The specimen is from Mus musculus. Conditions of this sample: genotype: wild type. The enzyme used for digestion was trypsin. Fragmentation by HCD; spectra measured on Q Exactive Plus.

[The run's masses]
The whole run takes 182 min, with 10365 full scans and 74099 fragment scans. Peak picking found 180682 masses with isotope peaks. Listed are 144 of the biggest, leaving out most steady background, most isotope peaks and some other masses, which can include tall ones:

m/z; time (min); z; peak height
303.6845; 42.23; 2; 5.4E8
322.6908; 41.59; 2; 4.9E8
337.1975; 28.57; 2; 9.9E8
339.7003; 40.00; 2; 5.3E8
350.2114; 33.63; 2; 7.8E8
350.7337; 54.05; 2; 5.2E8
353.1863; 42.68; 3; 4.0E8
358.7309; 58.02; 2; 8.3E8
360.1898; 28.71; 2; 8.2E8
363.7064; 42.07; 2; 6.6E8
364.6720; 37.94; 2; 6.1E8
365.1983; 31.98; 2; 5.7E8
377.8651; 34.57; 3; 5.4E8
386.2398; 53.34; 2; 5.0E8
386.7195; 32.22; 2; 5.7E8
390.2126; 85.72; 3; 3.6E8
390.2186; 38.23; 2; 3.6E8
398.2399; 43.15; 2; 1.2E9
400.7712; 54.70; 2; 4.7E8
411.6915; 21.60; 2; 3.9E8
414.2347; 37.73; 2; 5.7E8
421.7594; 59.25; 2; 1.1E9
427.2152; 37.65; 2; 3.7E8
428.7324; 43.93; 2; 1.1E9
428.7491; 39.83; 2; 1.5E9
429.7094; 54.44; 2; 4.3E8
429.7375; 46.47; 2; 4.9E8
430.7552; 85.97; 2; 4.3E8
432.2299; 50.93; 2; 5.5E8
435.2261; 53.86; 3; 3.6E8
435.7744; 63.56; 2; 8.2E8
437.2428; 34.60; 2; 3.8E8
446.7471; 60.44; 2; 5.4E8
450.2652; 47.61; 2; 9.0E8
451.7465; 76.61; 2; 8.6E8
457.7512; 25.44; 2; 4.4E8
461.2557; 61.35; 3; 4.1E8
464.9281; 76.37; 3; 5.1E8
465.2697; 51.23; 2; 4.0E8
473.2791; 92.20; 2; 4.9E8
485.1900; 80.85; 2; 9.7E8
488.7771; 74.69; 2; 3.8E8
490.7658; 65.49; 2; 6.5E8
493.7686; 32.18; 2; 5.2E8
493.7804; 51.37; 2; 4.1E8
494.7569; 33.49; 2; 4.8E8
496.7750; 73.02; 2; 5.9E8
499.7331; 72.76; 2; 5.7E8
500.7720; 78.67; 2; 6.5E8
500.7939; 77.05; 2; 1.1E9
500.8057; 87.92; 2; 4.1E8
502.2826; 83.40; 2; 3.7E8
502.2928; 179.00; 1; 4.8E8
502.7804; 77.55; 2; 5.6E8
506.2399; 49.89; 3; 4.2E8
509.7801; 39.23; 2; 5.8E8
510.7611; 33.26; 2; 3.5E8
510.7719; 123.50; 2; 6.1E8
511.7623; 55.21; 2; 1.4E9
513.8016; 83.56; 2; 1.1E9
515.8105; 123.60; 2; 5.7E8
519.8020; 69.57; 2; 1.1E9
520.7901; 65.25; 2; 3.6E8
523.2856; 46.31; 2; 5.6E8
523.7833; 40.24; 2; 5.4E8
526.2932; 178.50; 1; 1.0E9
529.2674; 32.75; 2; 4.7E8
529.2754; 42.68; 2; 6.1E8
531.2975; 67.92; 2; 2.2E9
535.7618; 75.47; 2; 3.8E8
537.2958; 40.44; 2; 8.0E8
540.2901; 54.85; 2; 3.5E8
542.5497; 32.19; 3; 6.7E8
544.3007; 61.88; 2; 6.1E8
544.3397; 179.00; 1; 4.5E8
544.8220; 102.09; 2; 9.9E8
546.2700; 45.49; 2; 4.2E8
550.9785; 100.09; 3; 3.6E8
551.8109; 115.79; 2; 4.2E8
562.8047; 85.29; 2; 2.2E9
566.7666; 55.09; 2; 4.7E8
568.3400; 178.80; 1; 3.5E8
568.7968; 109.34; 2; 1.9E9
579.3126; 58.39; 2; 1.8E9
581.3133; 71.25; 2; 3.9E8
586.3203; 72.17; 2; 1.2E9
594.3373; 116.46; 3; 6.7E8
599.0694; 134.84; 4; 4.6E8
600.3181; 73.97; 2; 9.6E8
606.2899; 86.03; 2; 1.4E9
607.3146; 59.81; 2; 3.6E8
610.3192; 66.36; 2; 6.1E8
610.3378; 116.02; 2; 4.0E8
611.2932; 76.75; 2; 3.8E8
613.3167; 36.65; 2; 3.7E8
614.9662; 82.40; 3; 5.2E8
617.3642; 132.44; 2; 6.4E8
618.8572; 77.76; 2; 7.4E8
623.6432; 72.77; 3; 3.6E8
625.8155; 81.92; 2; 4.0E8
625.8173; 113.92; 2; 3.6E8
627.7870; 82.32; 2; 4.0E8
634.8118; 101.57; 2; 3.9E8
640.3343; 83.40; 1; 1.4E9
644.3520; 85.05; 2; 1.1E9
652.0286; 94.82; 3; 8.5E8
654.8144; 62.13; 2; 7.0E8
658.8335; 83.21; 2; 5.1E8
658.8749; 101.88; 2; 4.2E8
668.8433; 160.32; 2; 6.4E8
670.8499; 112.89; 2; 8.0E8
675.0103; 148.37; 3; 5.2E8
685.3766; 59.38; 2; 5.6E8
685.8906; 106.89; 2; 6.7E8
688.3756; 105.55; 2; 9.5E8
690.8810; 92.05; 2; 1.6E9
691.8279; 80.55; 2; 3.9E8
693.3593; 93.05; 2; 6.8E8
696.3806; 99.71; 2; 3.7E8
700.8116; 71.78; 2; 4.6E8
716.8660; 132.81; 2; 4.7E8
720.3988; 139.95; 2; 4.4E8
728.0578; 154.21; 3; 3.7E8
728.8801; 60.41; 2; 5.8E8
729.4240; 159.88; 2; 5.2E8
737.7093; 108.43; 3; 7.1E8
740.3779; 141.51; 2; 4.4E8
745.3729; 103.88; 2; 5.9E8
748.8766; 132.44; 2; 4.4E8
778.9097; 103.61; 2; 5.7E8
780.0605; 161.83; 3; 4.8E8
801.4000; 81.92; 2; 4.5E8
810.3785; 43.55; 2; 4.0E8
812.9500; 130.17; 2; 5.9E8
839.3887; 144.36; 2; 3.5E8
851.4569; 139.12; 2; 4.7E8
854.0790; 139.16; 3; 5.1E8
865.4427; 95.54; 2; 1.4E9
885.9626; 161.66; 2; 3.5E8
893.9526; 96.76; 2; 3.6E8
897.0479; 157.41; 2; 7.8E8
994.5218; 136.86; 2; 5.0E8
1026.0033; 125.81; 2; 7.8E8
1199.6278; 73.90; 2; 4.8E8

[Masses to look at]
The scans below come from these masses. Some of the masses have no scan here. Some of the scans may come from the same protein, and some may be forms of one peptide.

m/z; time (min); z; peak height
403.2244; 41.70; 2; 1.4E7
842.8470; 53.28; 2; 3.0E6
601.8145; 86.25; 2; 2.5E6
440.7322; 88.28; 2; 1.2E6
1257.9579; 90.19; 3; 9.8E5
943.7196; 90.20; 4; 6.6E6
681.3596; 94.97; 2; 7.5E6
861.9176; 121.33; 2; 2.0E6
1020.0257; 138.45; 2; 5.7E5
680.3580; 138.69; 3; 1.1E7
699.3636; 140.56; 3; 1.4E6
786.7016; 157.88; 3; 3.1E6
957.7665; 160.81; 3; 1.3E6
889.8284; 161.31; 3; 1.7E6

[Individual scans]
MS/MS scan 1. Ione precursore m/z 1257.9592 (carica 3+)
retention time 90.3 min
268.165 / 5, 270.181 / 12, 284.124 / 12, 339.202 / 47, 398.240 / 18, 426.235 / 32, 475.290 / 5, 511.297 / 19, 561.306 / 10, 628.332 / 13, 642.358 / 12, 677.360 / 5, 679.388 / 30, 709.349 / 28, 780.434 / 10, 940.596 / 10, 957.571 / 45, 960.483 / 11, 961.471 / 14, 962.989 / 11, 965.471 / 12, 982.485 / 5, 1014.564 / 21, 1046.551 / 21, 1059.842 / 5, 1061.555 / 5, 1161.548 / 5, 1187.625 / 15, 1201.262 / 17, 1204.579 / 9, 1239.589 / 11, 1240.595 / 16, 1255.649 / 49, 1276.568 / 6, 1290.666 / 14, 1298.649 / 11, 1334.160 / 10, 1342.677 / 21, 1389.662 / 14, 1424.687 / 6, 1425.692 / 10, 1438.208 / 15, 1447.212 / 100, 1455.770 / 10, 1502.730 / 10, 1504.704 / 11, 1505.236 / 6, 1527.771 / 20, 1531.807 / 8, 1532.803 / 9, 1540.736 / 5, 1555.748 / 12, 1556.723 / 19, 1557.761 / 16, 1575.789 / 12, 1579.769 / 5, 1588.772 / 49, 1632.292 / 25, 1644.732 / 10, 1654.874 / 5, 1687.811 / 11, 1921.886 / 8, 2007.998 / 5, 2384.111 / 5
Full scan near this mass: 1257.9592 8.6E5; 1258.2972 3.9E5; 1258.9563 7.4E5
Possible sequences:
- AVPIQSPADPEASGTTELSHEQALSPGSPHTPAPPAAR	0.90
Protein: Serine beta-lactamase-like protein LACTB, mitochondrial (Lactb, Q9EP89)
Marked peaks: 268.165 (b_3+), 284.124 (int. PAD), 339.202 (int. PIQ), 426.235 (int. PIQS), 511.297 (y_5+), 628.332 (y_13++), 679.388 (y_7+), 780.434 (y_8+), 1014.564 (y_10+), 1201.262 (y_36+++), 1255.649 (y_13+), 1298.649 (y_26++), 1334.160 (y_27++), 1342.677 (y_14+), 1389.662 (y_28-H2O++), 1438.208 (y_29-H2O++), 1447.212 (y_29++), 1455.770 (y_15+), 1504.704 (y_30++), 1579.769 (y_32-H2O++), 1588.772 (y_32++), 1632.292 (y_33++), 1654.874 (y_17+), 1687.811 (y_34-NH3++), 2007.998 (y_20+)

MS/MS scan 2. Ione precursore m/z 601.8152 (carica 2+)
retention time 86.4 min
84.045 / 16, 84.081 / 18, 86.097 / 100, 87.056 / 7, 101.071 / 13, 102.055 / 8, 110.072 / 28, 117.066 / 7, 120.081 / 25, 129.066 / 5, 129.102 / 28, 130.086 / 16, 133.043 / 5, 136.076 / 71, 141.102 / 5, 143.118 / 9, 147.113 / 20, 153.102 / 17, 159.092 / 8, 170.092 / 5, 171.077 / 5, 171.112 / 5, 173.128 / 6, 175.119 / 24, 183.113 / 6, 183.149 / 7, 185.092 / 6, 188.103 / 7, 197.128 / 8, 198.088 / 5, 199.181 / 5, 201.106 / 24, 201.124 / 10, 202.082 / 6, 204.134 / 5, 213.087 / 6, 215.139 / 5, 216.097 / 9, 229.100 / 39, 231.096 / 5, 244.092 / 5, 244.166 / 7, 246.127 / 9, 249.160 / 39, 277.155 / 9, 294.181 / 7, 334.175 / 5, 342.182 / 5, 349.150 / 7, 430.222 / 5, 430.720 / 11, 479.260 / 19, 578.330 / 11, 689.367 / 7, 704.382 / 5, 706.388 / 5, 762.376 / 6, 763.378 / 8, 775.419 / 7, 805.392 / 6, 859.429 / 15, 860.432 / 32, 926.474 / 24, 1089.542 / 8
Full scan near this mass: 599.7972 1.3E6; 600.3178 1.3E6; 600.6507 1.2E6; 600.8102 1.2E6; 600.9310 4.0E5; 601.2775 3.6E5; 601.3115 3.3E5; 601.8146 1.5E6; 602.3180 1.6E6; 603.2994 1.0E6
Possible sequences:
- LYGYQVGQFK	0.99
Protein: Serine beta-lactamase-like protein LACTB, mitochondrial (Lactb, Q9EP89)
Marked peaks: 84.045 (immonium Q-NH3), 84.081 (immonium K-NH3), 86.097 (immonium L/I), 101.071 (immonium Q), 120.081 (immonium F), 129.102 (y_1-H2O+), 130.086 (y_1-NH3+), 136.076 (immonium Y), 147.113 (y_1+), 249.160 (a_2+), 277.155 (b_2+), 294.181 (y_2+), 334.175 (b_3+), 349.150 (int. GYQ), 479.260 (y_4+), 578.330 (y_5+), 689.367 (y_6-NH3+), 706.388 (y_6+), 763.378 (b_7-H2O+), 926.474 (y_8+), 1089.542 (y_9+)

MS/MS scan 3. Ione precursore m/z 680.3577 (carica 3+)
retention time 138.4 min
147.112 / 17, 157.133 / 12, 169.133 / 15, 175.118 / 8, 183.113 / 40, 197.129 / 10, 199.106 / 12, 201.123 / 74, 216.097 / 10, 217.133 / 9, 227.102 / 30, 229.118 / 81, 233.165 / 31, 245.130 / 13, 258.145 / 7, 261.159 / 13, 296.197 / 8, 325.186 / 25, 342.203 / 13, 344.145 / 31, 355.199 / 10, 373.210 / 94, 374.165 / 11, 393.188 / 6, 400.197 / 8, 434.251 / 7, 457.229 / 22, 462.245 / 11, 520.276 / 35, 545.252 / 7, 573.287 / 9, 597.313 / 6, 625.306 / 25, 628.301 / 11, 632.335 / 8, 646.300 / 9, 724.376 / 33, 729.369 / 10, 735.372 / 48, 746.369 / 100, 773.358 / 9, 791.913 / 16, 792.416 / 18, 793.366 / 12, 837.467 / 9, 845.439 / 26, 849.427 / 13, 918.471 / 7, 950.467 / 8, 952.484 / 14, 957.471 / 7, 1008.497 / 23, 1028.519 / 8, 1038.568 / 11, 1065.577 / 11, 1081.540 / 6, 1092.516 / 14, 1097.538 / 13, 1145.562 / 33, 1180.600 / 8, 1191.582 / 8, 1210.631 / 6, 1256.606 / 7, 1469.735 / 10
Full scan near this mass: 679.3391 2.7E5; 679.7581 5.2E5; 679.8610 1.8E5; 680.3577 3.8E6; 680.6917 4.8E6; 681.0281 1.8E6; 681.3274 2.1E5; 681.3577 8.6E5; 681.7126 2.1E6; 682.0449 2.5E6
Possible sequences:
- LDLDLPVQHYVPEFPEK	0.99
Protein: Serine beta-lactamase-like protein LACTB, mitochondrial (Lactb, Q9EP89)
Marked peaks: 147.112 (y_1+), 169.133 (int. PV-CO), 197.129 (int. PV), 199.106 (int. PE-CO), 201.123 (a_2+), 217.133 (int. FP-CO), 227.102 (int. PE), 229.118 (b_2+), 245.130 (int. FP), 258.145 (y_2-H2O+), 325.186 (int. PVQ), 342.203 (b_3+), 344.145 (int. DLD), 355.199 (y_3-H2O+), 373.210 (y_3+), 400.197 (int. HYV), 457.229 (b_4+), 462.245 (int. PVQH), 520.276 (y_4+), 573.287 (y_9++), 625.306 (int. PVQHY), 628.301 (y_10-H2O++), 724.376 (int. PVQHYV), 735.372 (y_12++), 746.369 (y_6+), 791.913 (y_13++), 792.416 (y_13++ M+1), 845.439 (y_7+), 849.427 (y_14++), 1008.497 (y_8+), 1145.562 (y_9+), 1469.735 (y_12+)
Probable co-eluting peptide: FLSQPFQVAEVFTGHM(+15.99)GK [z=3] - 261.159 (b_2+), 545.252 (y_5+), 646.300 (y_6+), 793.366 (y_7+), 1092.516 (y_10+), 1191.582 (y_11+)

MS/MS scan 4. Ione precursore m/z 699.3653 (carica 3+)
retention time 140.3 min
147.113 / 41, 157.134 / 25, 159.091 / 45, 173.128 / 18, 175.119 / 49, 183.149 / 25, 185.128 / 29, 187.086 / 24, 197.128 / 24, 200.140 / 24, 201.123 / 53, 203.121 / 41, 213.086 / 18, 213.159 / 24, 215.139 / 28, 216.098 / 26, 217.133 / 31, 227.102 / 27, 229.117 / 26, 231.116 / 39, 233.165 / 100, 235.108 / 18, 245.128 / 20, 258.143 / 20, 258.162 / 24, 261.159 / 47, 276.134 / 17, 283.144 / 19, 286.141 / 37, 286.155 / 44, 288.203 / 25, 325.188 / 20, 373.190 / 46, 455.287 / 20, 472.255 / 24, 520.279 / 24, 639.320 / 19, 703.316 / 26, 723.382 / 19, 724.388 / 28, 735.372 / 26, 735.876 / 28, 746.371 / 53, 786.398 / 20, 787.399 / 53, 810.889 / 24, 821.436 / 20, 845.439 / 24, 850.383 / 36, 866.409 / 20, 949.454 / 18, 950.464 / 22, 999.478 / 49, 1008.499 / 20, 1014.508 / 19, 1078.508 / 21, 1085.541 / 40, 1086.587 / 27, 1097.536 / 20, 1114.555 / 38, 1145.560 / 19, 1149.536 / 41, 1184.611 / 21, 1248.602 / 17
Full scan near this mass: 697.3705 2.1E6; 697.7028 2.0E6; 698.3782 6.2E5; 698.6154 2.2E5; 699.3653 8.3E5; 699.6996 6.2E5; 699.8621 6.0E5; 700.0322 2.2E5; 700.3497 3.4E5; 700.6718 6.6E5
Against scan 3, the neutral mass is about 57.02 Da heavier. Recurring here: scan 3's y_1+, y_4+, y_6+, y_7+, y_8+, y_9+ and y_12++. Moved by the same mass: that scan's b_2+ to 286.141.
Possible sequences:
- (+57.02)-LDLDLPVQHYVPEFPEK	0.70
Protein: Serine beta-lactamase-like protein LACTB, mitochondrial (Lactb, Q9EP89), if the peptide is right
Marked peaks: 147.113 (y_1+), 258.143 (a_2+), 286.141 (b_2+), 520.279 (y_4+), 724.388 (b_6+), 735.372 (y_12++), 735.876 (y_12++ M+1), 746.371 (y_6+), 845.439 (y_7+), 1008.499 (y_8+), 1145.560 (y_9+)

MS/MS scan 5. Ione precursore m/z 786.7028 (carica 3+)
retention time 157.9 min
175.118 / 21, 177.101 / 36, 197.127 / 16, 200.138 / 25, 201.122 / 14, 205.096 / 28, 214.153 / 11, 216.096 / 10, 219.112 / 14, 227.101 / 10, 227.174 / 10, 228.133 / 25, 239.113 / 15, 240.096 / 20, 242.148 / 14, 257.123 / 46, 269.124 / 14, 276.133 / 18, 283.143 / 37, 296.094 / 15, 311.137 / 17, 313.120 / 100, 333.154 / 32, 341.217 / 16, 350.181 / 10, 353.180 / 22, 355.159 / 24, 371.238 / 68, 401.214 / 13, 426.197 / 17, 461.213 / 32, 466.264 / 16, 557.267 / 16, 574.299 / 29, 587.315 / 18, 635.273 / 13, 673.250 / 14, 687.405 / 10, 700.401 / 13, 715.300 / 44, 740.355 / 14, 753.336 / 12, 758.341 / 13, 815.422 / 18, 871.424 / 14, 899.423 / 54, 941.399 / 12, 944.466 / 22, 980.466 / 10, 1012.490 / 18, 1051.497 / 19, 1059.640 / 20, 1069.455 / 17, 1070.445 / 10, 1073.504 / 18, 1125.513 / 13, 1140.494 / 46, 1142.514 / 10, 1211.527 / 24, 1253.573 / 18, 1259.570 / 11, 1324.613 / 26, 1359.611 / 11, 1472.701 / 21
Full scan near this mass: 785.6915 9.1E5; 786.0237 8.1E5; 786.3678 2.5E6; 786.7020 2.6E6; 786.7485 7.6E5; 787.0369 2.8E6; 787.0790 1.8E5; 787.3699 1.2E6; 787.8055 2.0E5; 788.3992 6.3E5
Possible sequences: none found

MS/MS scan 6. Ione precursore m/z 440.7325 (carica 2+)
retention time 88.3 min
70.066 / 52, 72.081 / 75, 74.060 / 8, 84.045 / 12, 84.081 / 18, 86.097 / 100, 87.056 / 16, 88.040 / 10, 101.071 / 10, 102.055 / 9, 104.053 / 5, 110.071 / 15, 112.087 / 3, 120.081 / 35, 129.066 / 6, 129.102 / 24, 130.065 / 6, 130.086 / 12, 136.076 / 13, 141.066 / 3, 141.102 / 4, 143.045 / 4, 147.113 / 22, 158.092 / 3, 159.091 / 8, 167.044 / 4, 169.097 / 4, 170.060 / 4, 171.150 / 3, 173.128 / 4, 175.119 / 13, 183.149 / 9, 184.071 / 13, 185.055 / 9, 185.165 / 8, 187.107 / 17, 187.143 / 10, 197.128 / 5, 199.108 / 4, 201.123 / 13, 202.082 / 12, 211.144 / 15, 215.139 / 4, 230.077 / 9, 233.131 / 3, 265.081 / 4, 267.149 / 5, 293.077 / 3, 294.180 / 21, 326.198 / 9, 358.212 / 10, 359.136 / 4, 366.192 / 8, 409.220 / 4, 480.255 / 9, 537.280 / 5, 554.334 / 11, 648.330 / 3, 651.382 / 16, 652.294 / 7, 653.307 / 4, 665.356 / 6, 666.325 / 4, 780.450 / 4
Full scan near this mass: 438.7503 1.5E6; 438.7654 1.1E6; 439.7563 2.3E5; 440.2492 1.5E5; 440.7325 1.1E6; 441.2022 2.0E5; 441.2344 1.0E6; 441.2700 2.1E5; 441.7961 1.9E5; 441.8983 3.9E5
Possible sequences:
- NDPLFFK	0.85
Protein: Serine beta-lactamase-like protein LACTB, mitochondrial (Lactb, Q9EP89)
Marked peaks: 70.066 (immonium P), 84.081 (immonium K-NH3), 86.097 (immonium L/I), 87.056 (a_1+), 88.040 (immonium D), 120.081 (immonium F), 129.102 (y_1-H2O+), 130.086 (y_1-NH3+), 147.113 (y_1+), 183.149 (int. PL-CO), 202.082 (a_2+), 211.144 (int. PL), 230.077 (b_2+), 294.180 (y_2+), 326.198 (y_5++), 358.212 (int. PLF), 554.334 (y_4+), 651.382 (y_5+)

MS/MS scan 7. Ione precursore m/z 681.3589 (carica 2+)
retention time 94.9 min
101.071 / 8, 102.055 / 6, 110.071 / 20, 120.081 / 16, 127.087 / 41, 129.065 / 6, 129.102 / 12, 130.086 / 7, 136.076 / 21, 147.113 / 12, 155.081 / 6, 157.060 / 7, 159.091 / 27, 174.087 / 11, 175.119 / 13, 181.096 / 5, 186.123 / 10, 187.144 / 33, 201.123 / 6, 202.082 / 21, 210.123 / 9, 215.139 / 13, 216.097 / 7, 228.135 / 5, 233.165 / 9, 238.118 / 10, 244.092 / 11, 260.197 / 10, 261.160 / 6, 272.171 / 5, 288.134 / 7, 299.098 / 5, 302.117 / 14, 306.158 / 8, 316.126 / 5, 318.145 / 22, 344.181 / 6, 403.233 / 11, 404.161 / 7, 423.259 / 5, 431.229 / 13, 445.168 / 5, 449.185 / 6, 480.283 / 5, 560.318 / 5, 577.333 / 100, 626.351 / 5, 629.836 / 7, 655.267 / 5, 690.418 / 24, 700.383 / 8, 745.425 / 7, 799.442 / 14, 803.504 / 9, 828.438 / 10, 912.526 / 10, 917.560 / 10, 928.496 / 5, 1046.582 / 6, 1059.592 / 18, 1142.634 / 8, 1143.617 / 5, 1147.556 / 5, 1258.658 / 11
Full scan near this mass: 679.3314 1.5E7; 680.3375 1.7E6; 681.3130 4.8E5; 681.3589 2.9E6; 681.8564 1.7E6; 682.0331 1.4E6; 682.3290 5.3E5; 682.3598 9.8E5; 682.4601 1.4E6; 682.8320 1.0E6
Possible sequences:
- NSNENLLPGYLK	0.99
Protein: Serine beta-lactamase-like protein LACTB, mitochondrial (Lactb, Q9EP89)
Marked peaks: 102.055 (immonium E), 129.102 (y_1-H2O+), 130.086 (y_1-NH3+), 136.076 (immonium Y), 147.113 (y_1+), 174.087 (a_2+), 202.082 (b_2+), 260.197 (y_2+), 299.098 (b_3-NH3+), 316.126 (b_3+), 318.145 (int. PGY), 423.259 (y_3+), 431.229 (int. LPGY), 445.168 (b_4+), 480.283 (y_4+), 577.333 (y_5+), 655.267 (b_6-NH3+), 690.418 (y_6+), 803.504 (y_7+), 1046.582 (y_9+)

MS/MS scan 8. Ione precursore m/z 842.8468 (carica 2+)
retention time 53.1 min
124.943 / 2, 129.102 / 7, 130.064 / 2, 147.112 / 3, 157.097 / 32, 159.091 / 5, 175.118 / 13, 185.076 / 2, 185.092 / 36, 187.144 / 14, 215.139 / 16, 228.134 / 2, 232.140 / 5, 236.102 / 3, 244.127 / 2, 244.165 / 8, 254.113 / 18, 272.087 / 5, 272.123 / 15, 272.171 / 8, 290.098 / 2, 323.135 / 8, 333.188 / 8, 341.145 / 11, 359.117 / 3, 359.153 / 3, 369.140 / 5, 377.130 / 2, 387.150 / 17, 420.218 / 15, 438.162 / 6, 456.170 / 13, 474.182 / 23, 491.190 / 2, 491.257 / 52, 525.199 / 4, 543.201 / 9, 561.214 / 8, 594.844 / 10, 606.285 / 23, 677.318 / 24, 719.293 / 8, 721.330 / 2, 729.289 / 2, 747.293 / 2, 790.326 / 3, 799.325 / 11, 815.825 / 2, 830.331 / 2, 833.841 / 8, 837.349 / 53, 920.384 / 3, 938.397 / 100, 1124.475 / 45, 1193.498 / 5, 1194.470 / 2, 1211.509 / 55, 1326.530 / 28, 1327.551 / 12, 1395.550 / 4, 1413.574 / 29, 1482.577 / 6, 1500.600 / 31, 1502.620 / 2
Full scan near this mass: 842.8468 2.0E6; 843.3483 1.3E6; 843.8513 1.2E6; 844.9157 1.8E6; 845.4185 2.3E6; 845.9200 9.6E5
Possible sequences:
- SPSSDSWTC(+57.02)ADASTGR	0.99
Protein: ADP-ribosylation factor GTPase-activating protein 1 (Arfgap1, Q9EPJ9)
Marked peaks: 157.097 (a_2+), 159.091 (immonium W), 175.118 (y_1+), 185.092 (b_2+), 232.140 (y_2+), 244.127 (a_3+), 254.113 (b_3-H2O+), 272.087 (int. SSD-H2O), 272.123 (b_3+), 290.098 (int. SSD), 333.188 (y_3+), 341.145 (b_4-H2O+), 359.153 (b_4+), 377.130 (int. SSDS), 387.150 (int. PSSD), 420.218 (y_4+), 456.170 (b_5-H2O+), 474.182 (b_5+), 491.257 (y_5+), 543.201 (b_6-H2O+), 561.214 (b_6+), 606.285 (y_6+), 677.318 (y_7+), 719.293 (a_7+), 729.289 (b_7-H2O+), 747.293 (b_7+), 790.326 (y_15-H2O++), 799.325 (y_15++), 830.331 (b_8-H2O+), 833.841 (precursor-H2O++), 837.349 (y_8+), 920.384 (y_9-H2O+), 938.397 (y_9+), 1124.475 (y_10+), 1193.498 (y_11-H2O+), 1211.509 (y_11+), 1326.530 (y_12+), 1395.550 (y_13-H2O+), 1413.574 (y_13+), 1482.577 (y_14-H2O+), 1500.600 (y_14+)

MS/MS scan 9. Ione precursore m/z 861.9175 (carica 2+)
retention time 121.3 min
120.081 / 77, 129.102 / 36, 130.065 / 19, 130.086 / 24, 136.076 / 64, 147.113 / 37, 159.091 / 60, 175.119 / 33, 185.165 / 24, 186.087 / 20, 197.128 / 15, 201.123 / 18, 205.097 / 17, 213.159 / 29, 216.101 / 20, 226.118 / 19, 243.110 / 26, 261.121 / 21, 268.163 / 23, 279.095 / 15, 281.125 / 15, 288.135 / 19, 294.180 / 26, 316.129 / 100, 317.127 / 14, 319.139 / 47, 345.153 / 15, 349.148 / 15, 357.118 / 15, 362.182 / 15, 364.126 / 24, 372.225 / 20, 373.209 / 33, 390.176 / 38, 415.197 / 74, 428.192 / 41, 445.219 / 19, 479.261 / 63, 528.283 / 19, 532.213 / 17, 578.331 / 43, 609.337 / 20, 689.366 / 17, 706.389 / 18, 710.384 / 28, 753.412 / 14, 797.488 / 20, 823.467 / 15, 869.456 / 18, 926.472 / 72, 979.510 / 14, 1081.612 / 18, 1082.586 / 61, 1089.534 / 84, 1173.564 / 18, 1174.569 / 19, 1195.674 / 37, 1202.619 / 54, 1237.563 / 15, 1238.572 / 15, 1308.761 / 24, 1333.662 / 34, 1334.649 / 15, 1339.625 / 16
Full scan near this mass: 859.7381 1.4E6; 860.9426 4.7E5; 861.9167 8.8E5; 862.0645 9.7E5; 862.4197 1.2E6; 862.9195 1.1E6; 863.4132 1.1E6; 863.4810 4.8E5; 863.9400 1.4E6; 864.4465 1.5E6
Against scan 2, this peptide measures about 520.20 Da heavier. Recurring here: scan 2's y_1+, y_2+, y_4+, y_5+, y_6+, y_8+ and y_9+.
Possible sequences:
- FGNAMLYGYQVGQFK	0.99
Protein: Serine beta-lactamase-like protein LACTB, mitochondrial (Lactb, Q9EP89)
Marked peaks: 120.081 (immonium F), 129.102 (y_1-H2O+), 130.086 (y_1-NH3+), 136.076 (immonium Y), 147.113 (y_1+), 205.097 (b_2+), 243.110 (int. GNA), 294.180 (y_2+), 317.127 (int. NAM), 319.139 (b_3+), 349.148 (int. GYQ), 362.182 (a_4+), 390.176 (b_4+), 479.261 (y_4+), 578.331 (y_5+), 689.366 (y_6-NH3+), 706.389 (y_6+), 869.456 (y_7+), 926.472 (y_8+), 1089.534 (y_9+), 1202.619 (y_10+), 1333.662 (y_11+)

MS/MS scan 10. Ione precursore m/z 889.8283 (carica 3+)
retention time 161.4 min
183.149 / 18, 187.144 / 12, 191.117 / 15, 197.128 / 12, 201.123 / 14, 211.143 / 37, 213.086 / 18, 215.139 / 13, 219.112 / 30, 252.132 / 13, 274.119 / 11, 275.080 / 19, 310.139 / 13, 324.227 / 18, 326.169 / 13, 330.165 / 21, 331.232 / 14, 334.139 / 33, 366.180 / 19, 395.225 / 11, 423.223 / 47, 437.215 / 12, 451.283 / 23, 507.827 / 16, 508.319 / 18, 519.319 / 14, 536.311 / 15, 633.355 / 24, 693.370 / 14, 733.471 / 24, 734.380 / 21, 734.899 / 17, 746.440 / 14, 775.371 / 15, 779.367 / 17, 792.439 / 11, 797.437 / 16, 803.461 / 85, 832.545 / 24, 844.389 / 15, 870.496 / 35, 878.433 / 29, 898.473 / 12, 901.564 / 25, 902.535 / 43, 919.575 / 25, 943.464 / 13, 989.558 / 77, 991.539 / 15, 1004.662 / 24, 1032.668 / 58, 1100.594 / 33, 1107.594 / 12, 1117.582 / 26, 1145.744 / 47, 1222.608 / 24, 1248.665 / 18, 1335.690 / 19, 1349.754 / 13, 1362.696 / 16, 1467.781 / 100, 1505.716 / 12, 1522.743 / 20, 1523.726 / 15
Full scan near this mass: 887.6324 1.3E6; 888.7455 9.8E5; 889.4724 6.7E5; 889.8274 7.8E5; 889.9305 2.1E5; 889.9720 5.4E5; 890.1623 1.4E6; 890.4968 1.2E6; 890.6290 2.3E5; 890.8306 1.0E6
Possible sequences:
- VPPRGIIVSIIC(+57.02)NMQSVGLNSTALK	0.99
Protein: Serine beta-lactamase-like protein LACTB, mitochondrial (Lactb, Q9EP89)
Marked peaks: 197.128 (b_2+), 201.123 (int. SI), 275.080 (int. C(+57.02)N), 331.232 (y_3+), 451.283 (b_9-H2O++), 507.827 (b_10-H2O++), 508.319 (b_10-NH3++), 519.319 (y_5+), 633.355 (y_6+), 733.471 (b_7+), 746.440 (y_7+), 803.461 (y_8+), 832.545 (b_8+), 901.564 (b_9-H2O+), 902.535 (y_9+), 919.575 (b_9+), 989.558 (y_10+), 1004.662 (a_10+), 1032.668 (b_10+), 1100.594 (y_11-NH3+), 1145.744 (b_11+), 1248.665 (y_12+), 1362.696 (y_13+), 1505.716 (y_14-NH3+), 1522.743 (y_14+)

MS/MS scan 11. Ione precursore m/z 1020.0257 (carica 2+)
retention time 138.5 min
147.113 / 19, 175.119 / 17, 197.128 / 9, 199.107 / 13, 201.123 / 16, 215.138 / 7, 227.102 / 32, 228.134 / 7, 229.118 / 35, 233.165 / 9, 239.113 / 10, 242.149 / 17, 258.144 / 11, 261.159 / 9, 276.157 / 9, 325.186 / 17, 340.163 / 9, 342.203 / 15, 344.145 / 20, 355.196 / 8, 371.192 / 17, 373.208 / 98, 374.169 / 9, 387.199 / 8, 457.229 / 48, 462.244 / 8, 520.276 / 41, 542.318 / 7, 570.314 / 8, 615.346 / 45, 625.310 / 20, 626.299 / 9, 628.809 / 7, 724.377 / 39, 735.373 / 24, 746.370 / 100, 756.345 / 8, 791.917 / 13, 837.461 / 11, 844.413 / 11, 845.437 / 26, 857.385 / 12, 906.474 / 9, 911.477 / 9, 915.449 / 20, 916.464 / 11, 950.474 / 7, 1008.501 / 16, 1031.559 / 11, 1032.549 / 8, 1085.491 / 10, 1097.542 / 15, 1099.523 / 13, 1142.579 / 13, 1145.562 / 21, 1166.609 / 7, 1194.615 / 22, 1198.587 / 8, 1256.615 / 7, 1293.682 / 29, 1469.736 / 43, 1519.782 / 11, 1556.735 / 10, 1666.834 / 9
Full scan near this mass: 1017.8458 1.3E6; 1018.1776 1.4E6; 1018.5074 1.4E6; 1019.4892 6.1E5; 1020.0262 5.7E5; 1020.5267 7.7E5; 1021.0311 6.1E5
The same neutral mass as scan 3, in a different charge state and at about the same time. The peaks in common include that scan's y_4+, y_6+, y_7+, y_8+, y_9+, y_12+, y_12++ and y_13++.
Possible sequences:
- LDLDLPVQHYVPEFPEK	0.99
Protein: Serine beta-lactamase-like protein LACTB, mitochondrial (Lactb, Q9EP89)
Marked peaks: 147.113 (y_1+), 197.128 (int. PV), 199.107 (int. PE-CO), 201.123 (a_2+), 227.102 (int. PE), 228.134 (int. VQ), 229.118 (b_2+), 258.144 (y_2-H2O+), 276.157 (y_2+), 325.186 (int. PVQ), 342.203 (b_3+), 344.145 (int. DLD), 355.196 (y_3-H2O+), 373.208 (y_3+), 374.169 (int. PEF), 457.229 (b_4+), 462.244 (int. PVQH), 520.276 (y_4+), 542.318 (a_5+), 570.314 (b_5+), 625.310 (int. PVQHY), 724.377 (int. PVQHYV), 735.373 (y_12++), 746.370 (y_6+), 791.917 (y_13++), 845.437 (y_7+), 1008.501 (y_8+), 1031.559 (b_9+), 1145.562 (y_9+), 1194.615 (b_10+), 1293.682 (b_11+), 1469.736 (y_12+), 1519.782 (b_13+), 1666.834 (b_14+)

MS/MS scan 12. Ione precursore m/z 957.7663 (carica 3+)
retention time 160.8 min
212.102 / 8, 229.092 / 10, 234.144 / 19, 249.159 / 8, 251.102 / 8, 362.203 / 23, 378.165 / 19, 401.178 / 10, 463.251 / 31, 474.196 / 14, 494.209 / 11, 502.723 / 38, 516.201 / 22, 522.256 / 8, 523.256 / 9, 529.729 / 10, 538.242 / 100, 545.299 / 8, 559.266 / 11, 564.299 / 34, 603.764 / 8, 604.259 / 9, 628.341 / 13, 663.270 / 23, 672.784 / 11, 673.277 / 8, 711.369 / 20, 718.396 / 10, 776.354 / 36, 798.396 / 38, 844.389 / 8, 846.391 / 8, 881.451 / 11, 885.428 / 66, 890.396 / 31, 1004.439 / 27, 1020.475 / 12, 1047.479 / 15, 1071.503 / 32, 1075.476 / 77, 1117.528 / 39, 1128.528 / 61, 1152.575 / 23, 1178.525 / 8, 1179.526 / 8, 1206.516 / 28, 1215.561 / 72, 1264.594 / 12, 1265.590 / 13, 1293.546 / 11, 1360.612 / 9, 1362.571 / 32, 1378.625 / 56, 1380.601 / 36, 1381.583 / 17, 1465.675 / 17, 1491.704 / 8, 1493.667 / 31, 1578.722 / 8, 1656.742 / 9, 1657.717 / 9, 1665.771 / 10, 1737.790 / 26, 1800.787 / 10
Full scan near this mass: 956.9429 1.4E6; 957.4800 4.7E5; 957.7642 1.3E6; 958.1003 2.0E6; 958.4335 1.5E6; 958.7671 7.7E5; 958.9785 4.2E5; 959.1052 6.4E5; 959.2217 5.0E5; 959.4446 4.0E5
Possible sequences:
- REDDFLNNAMSSLYSGWSSFTTGASK	0.99
Protein: ADP-ribosylation factor GTPase-activating protein 1 (Arfgap1, Q9EPJ9)
Marked peaks: 229.092 (int. NN), 234.144 (y_2+), 251.102 (int. YS), 362.203 (y_4+), 401.178 (b_3+), 463.251 (y_5+), 494.209 (b_8-NH3++), 502.723 (b_8++), 516.201 (b_4+), 529.729 (b_9-NH3++), 538.242 (b_9++), 564.299 (y_6+), 603.764 (b_10++), 663.270 (b_5+), 711.369 (y_7+), 776.354 (b_6+), 798.396 (y_8+), 885.428 (y_9+), 890.396 (b_7+), 1004.439 (b_8+), 1047.479 (a_9+), 1071.503 (y_10+), 1075.476 (b_9+), 1128.528 (y_11+), 1178.525 (a_10+), 1179.526 (a_10+ M+1), 1206.516 (b_10+), 1215.561 (y_12+), 1293.546 (b_11+), 1360.612 (y_13-H2O+), 1362.571 (b_12-H2O+), 1378.625 (y_13+), 1465.675 (a_13+), 1491.704 (y_14+), 1493.667 (b_13+), 1578.722 (y_15+), 1656.742 (b_14+), 1665.771 (y_16+), 1800.787 (b_16+)

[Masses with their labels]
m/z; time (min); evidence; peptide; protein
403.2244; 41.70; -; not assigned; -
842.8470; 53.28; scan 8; SPSSDSWTC(+57.02)ADASTGR; Arfgap1
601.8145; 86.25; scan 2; LYGYQVGQFK; Lactb
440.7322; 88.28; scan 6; NDPLFFK; Lactb
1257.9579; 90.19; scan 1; AVPIQSPADPEASGTTELSHEQALSPGSPHTPAPPAAR; Lactb
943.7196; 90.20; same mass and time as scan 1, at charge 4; AVPIQSPADPEASGTTELSHEQALSPGSPHTPAPPAAR; Lactb
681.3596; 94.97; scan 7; NSNENLLPGYLK; Lactb
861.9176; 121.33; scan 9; FGNAMLYGYQVGQFK; Lactb
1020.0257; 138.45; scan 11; LDLDLPVQHYVPEFPEK; Lactb
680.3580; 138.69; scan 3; LDLDLPVQHYVPEFPEK; Lactb
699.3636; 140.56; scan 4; (+57.02)-LDLDLPVQHYVPEFPEK (uncertain); Lactb, if the peptide is right
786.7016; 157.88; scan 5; not assigned; -
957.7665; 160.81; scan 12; REDDFLNNAMSSLYSGWSSFTTGASK; Arfgap1
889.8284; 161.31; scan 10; VPPRGIIVSIIC(+57.02)NMQSVGLNSTALK; Lactb

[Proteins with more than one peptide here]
- Scans 1, 2, 3, 6, 7, 9, 10 and 11: 7 peptides of Serine beta-lactamase-like protein LACTB, mitochondrial (Lactb, Q9EP89). These scans cover residues 63-100, 181-197, 314-320, 414-440 and 516-540 of its 551 residues. Scan 4 may belong here too.
- Scans 8 and 12: 2 peptides of ADP-ribosylation factor GTPase-activating protein 1 (Arfgap1, Q9EPJ9). These scans cover residues 195-220 and 342-357 of its 414 residues.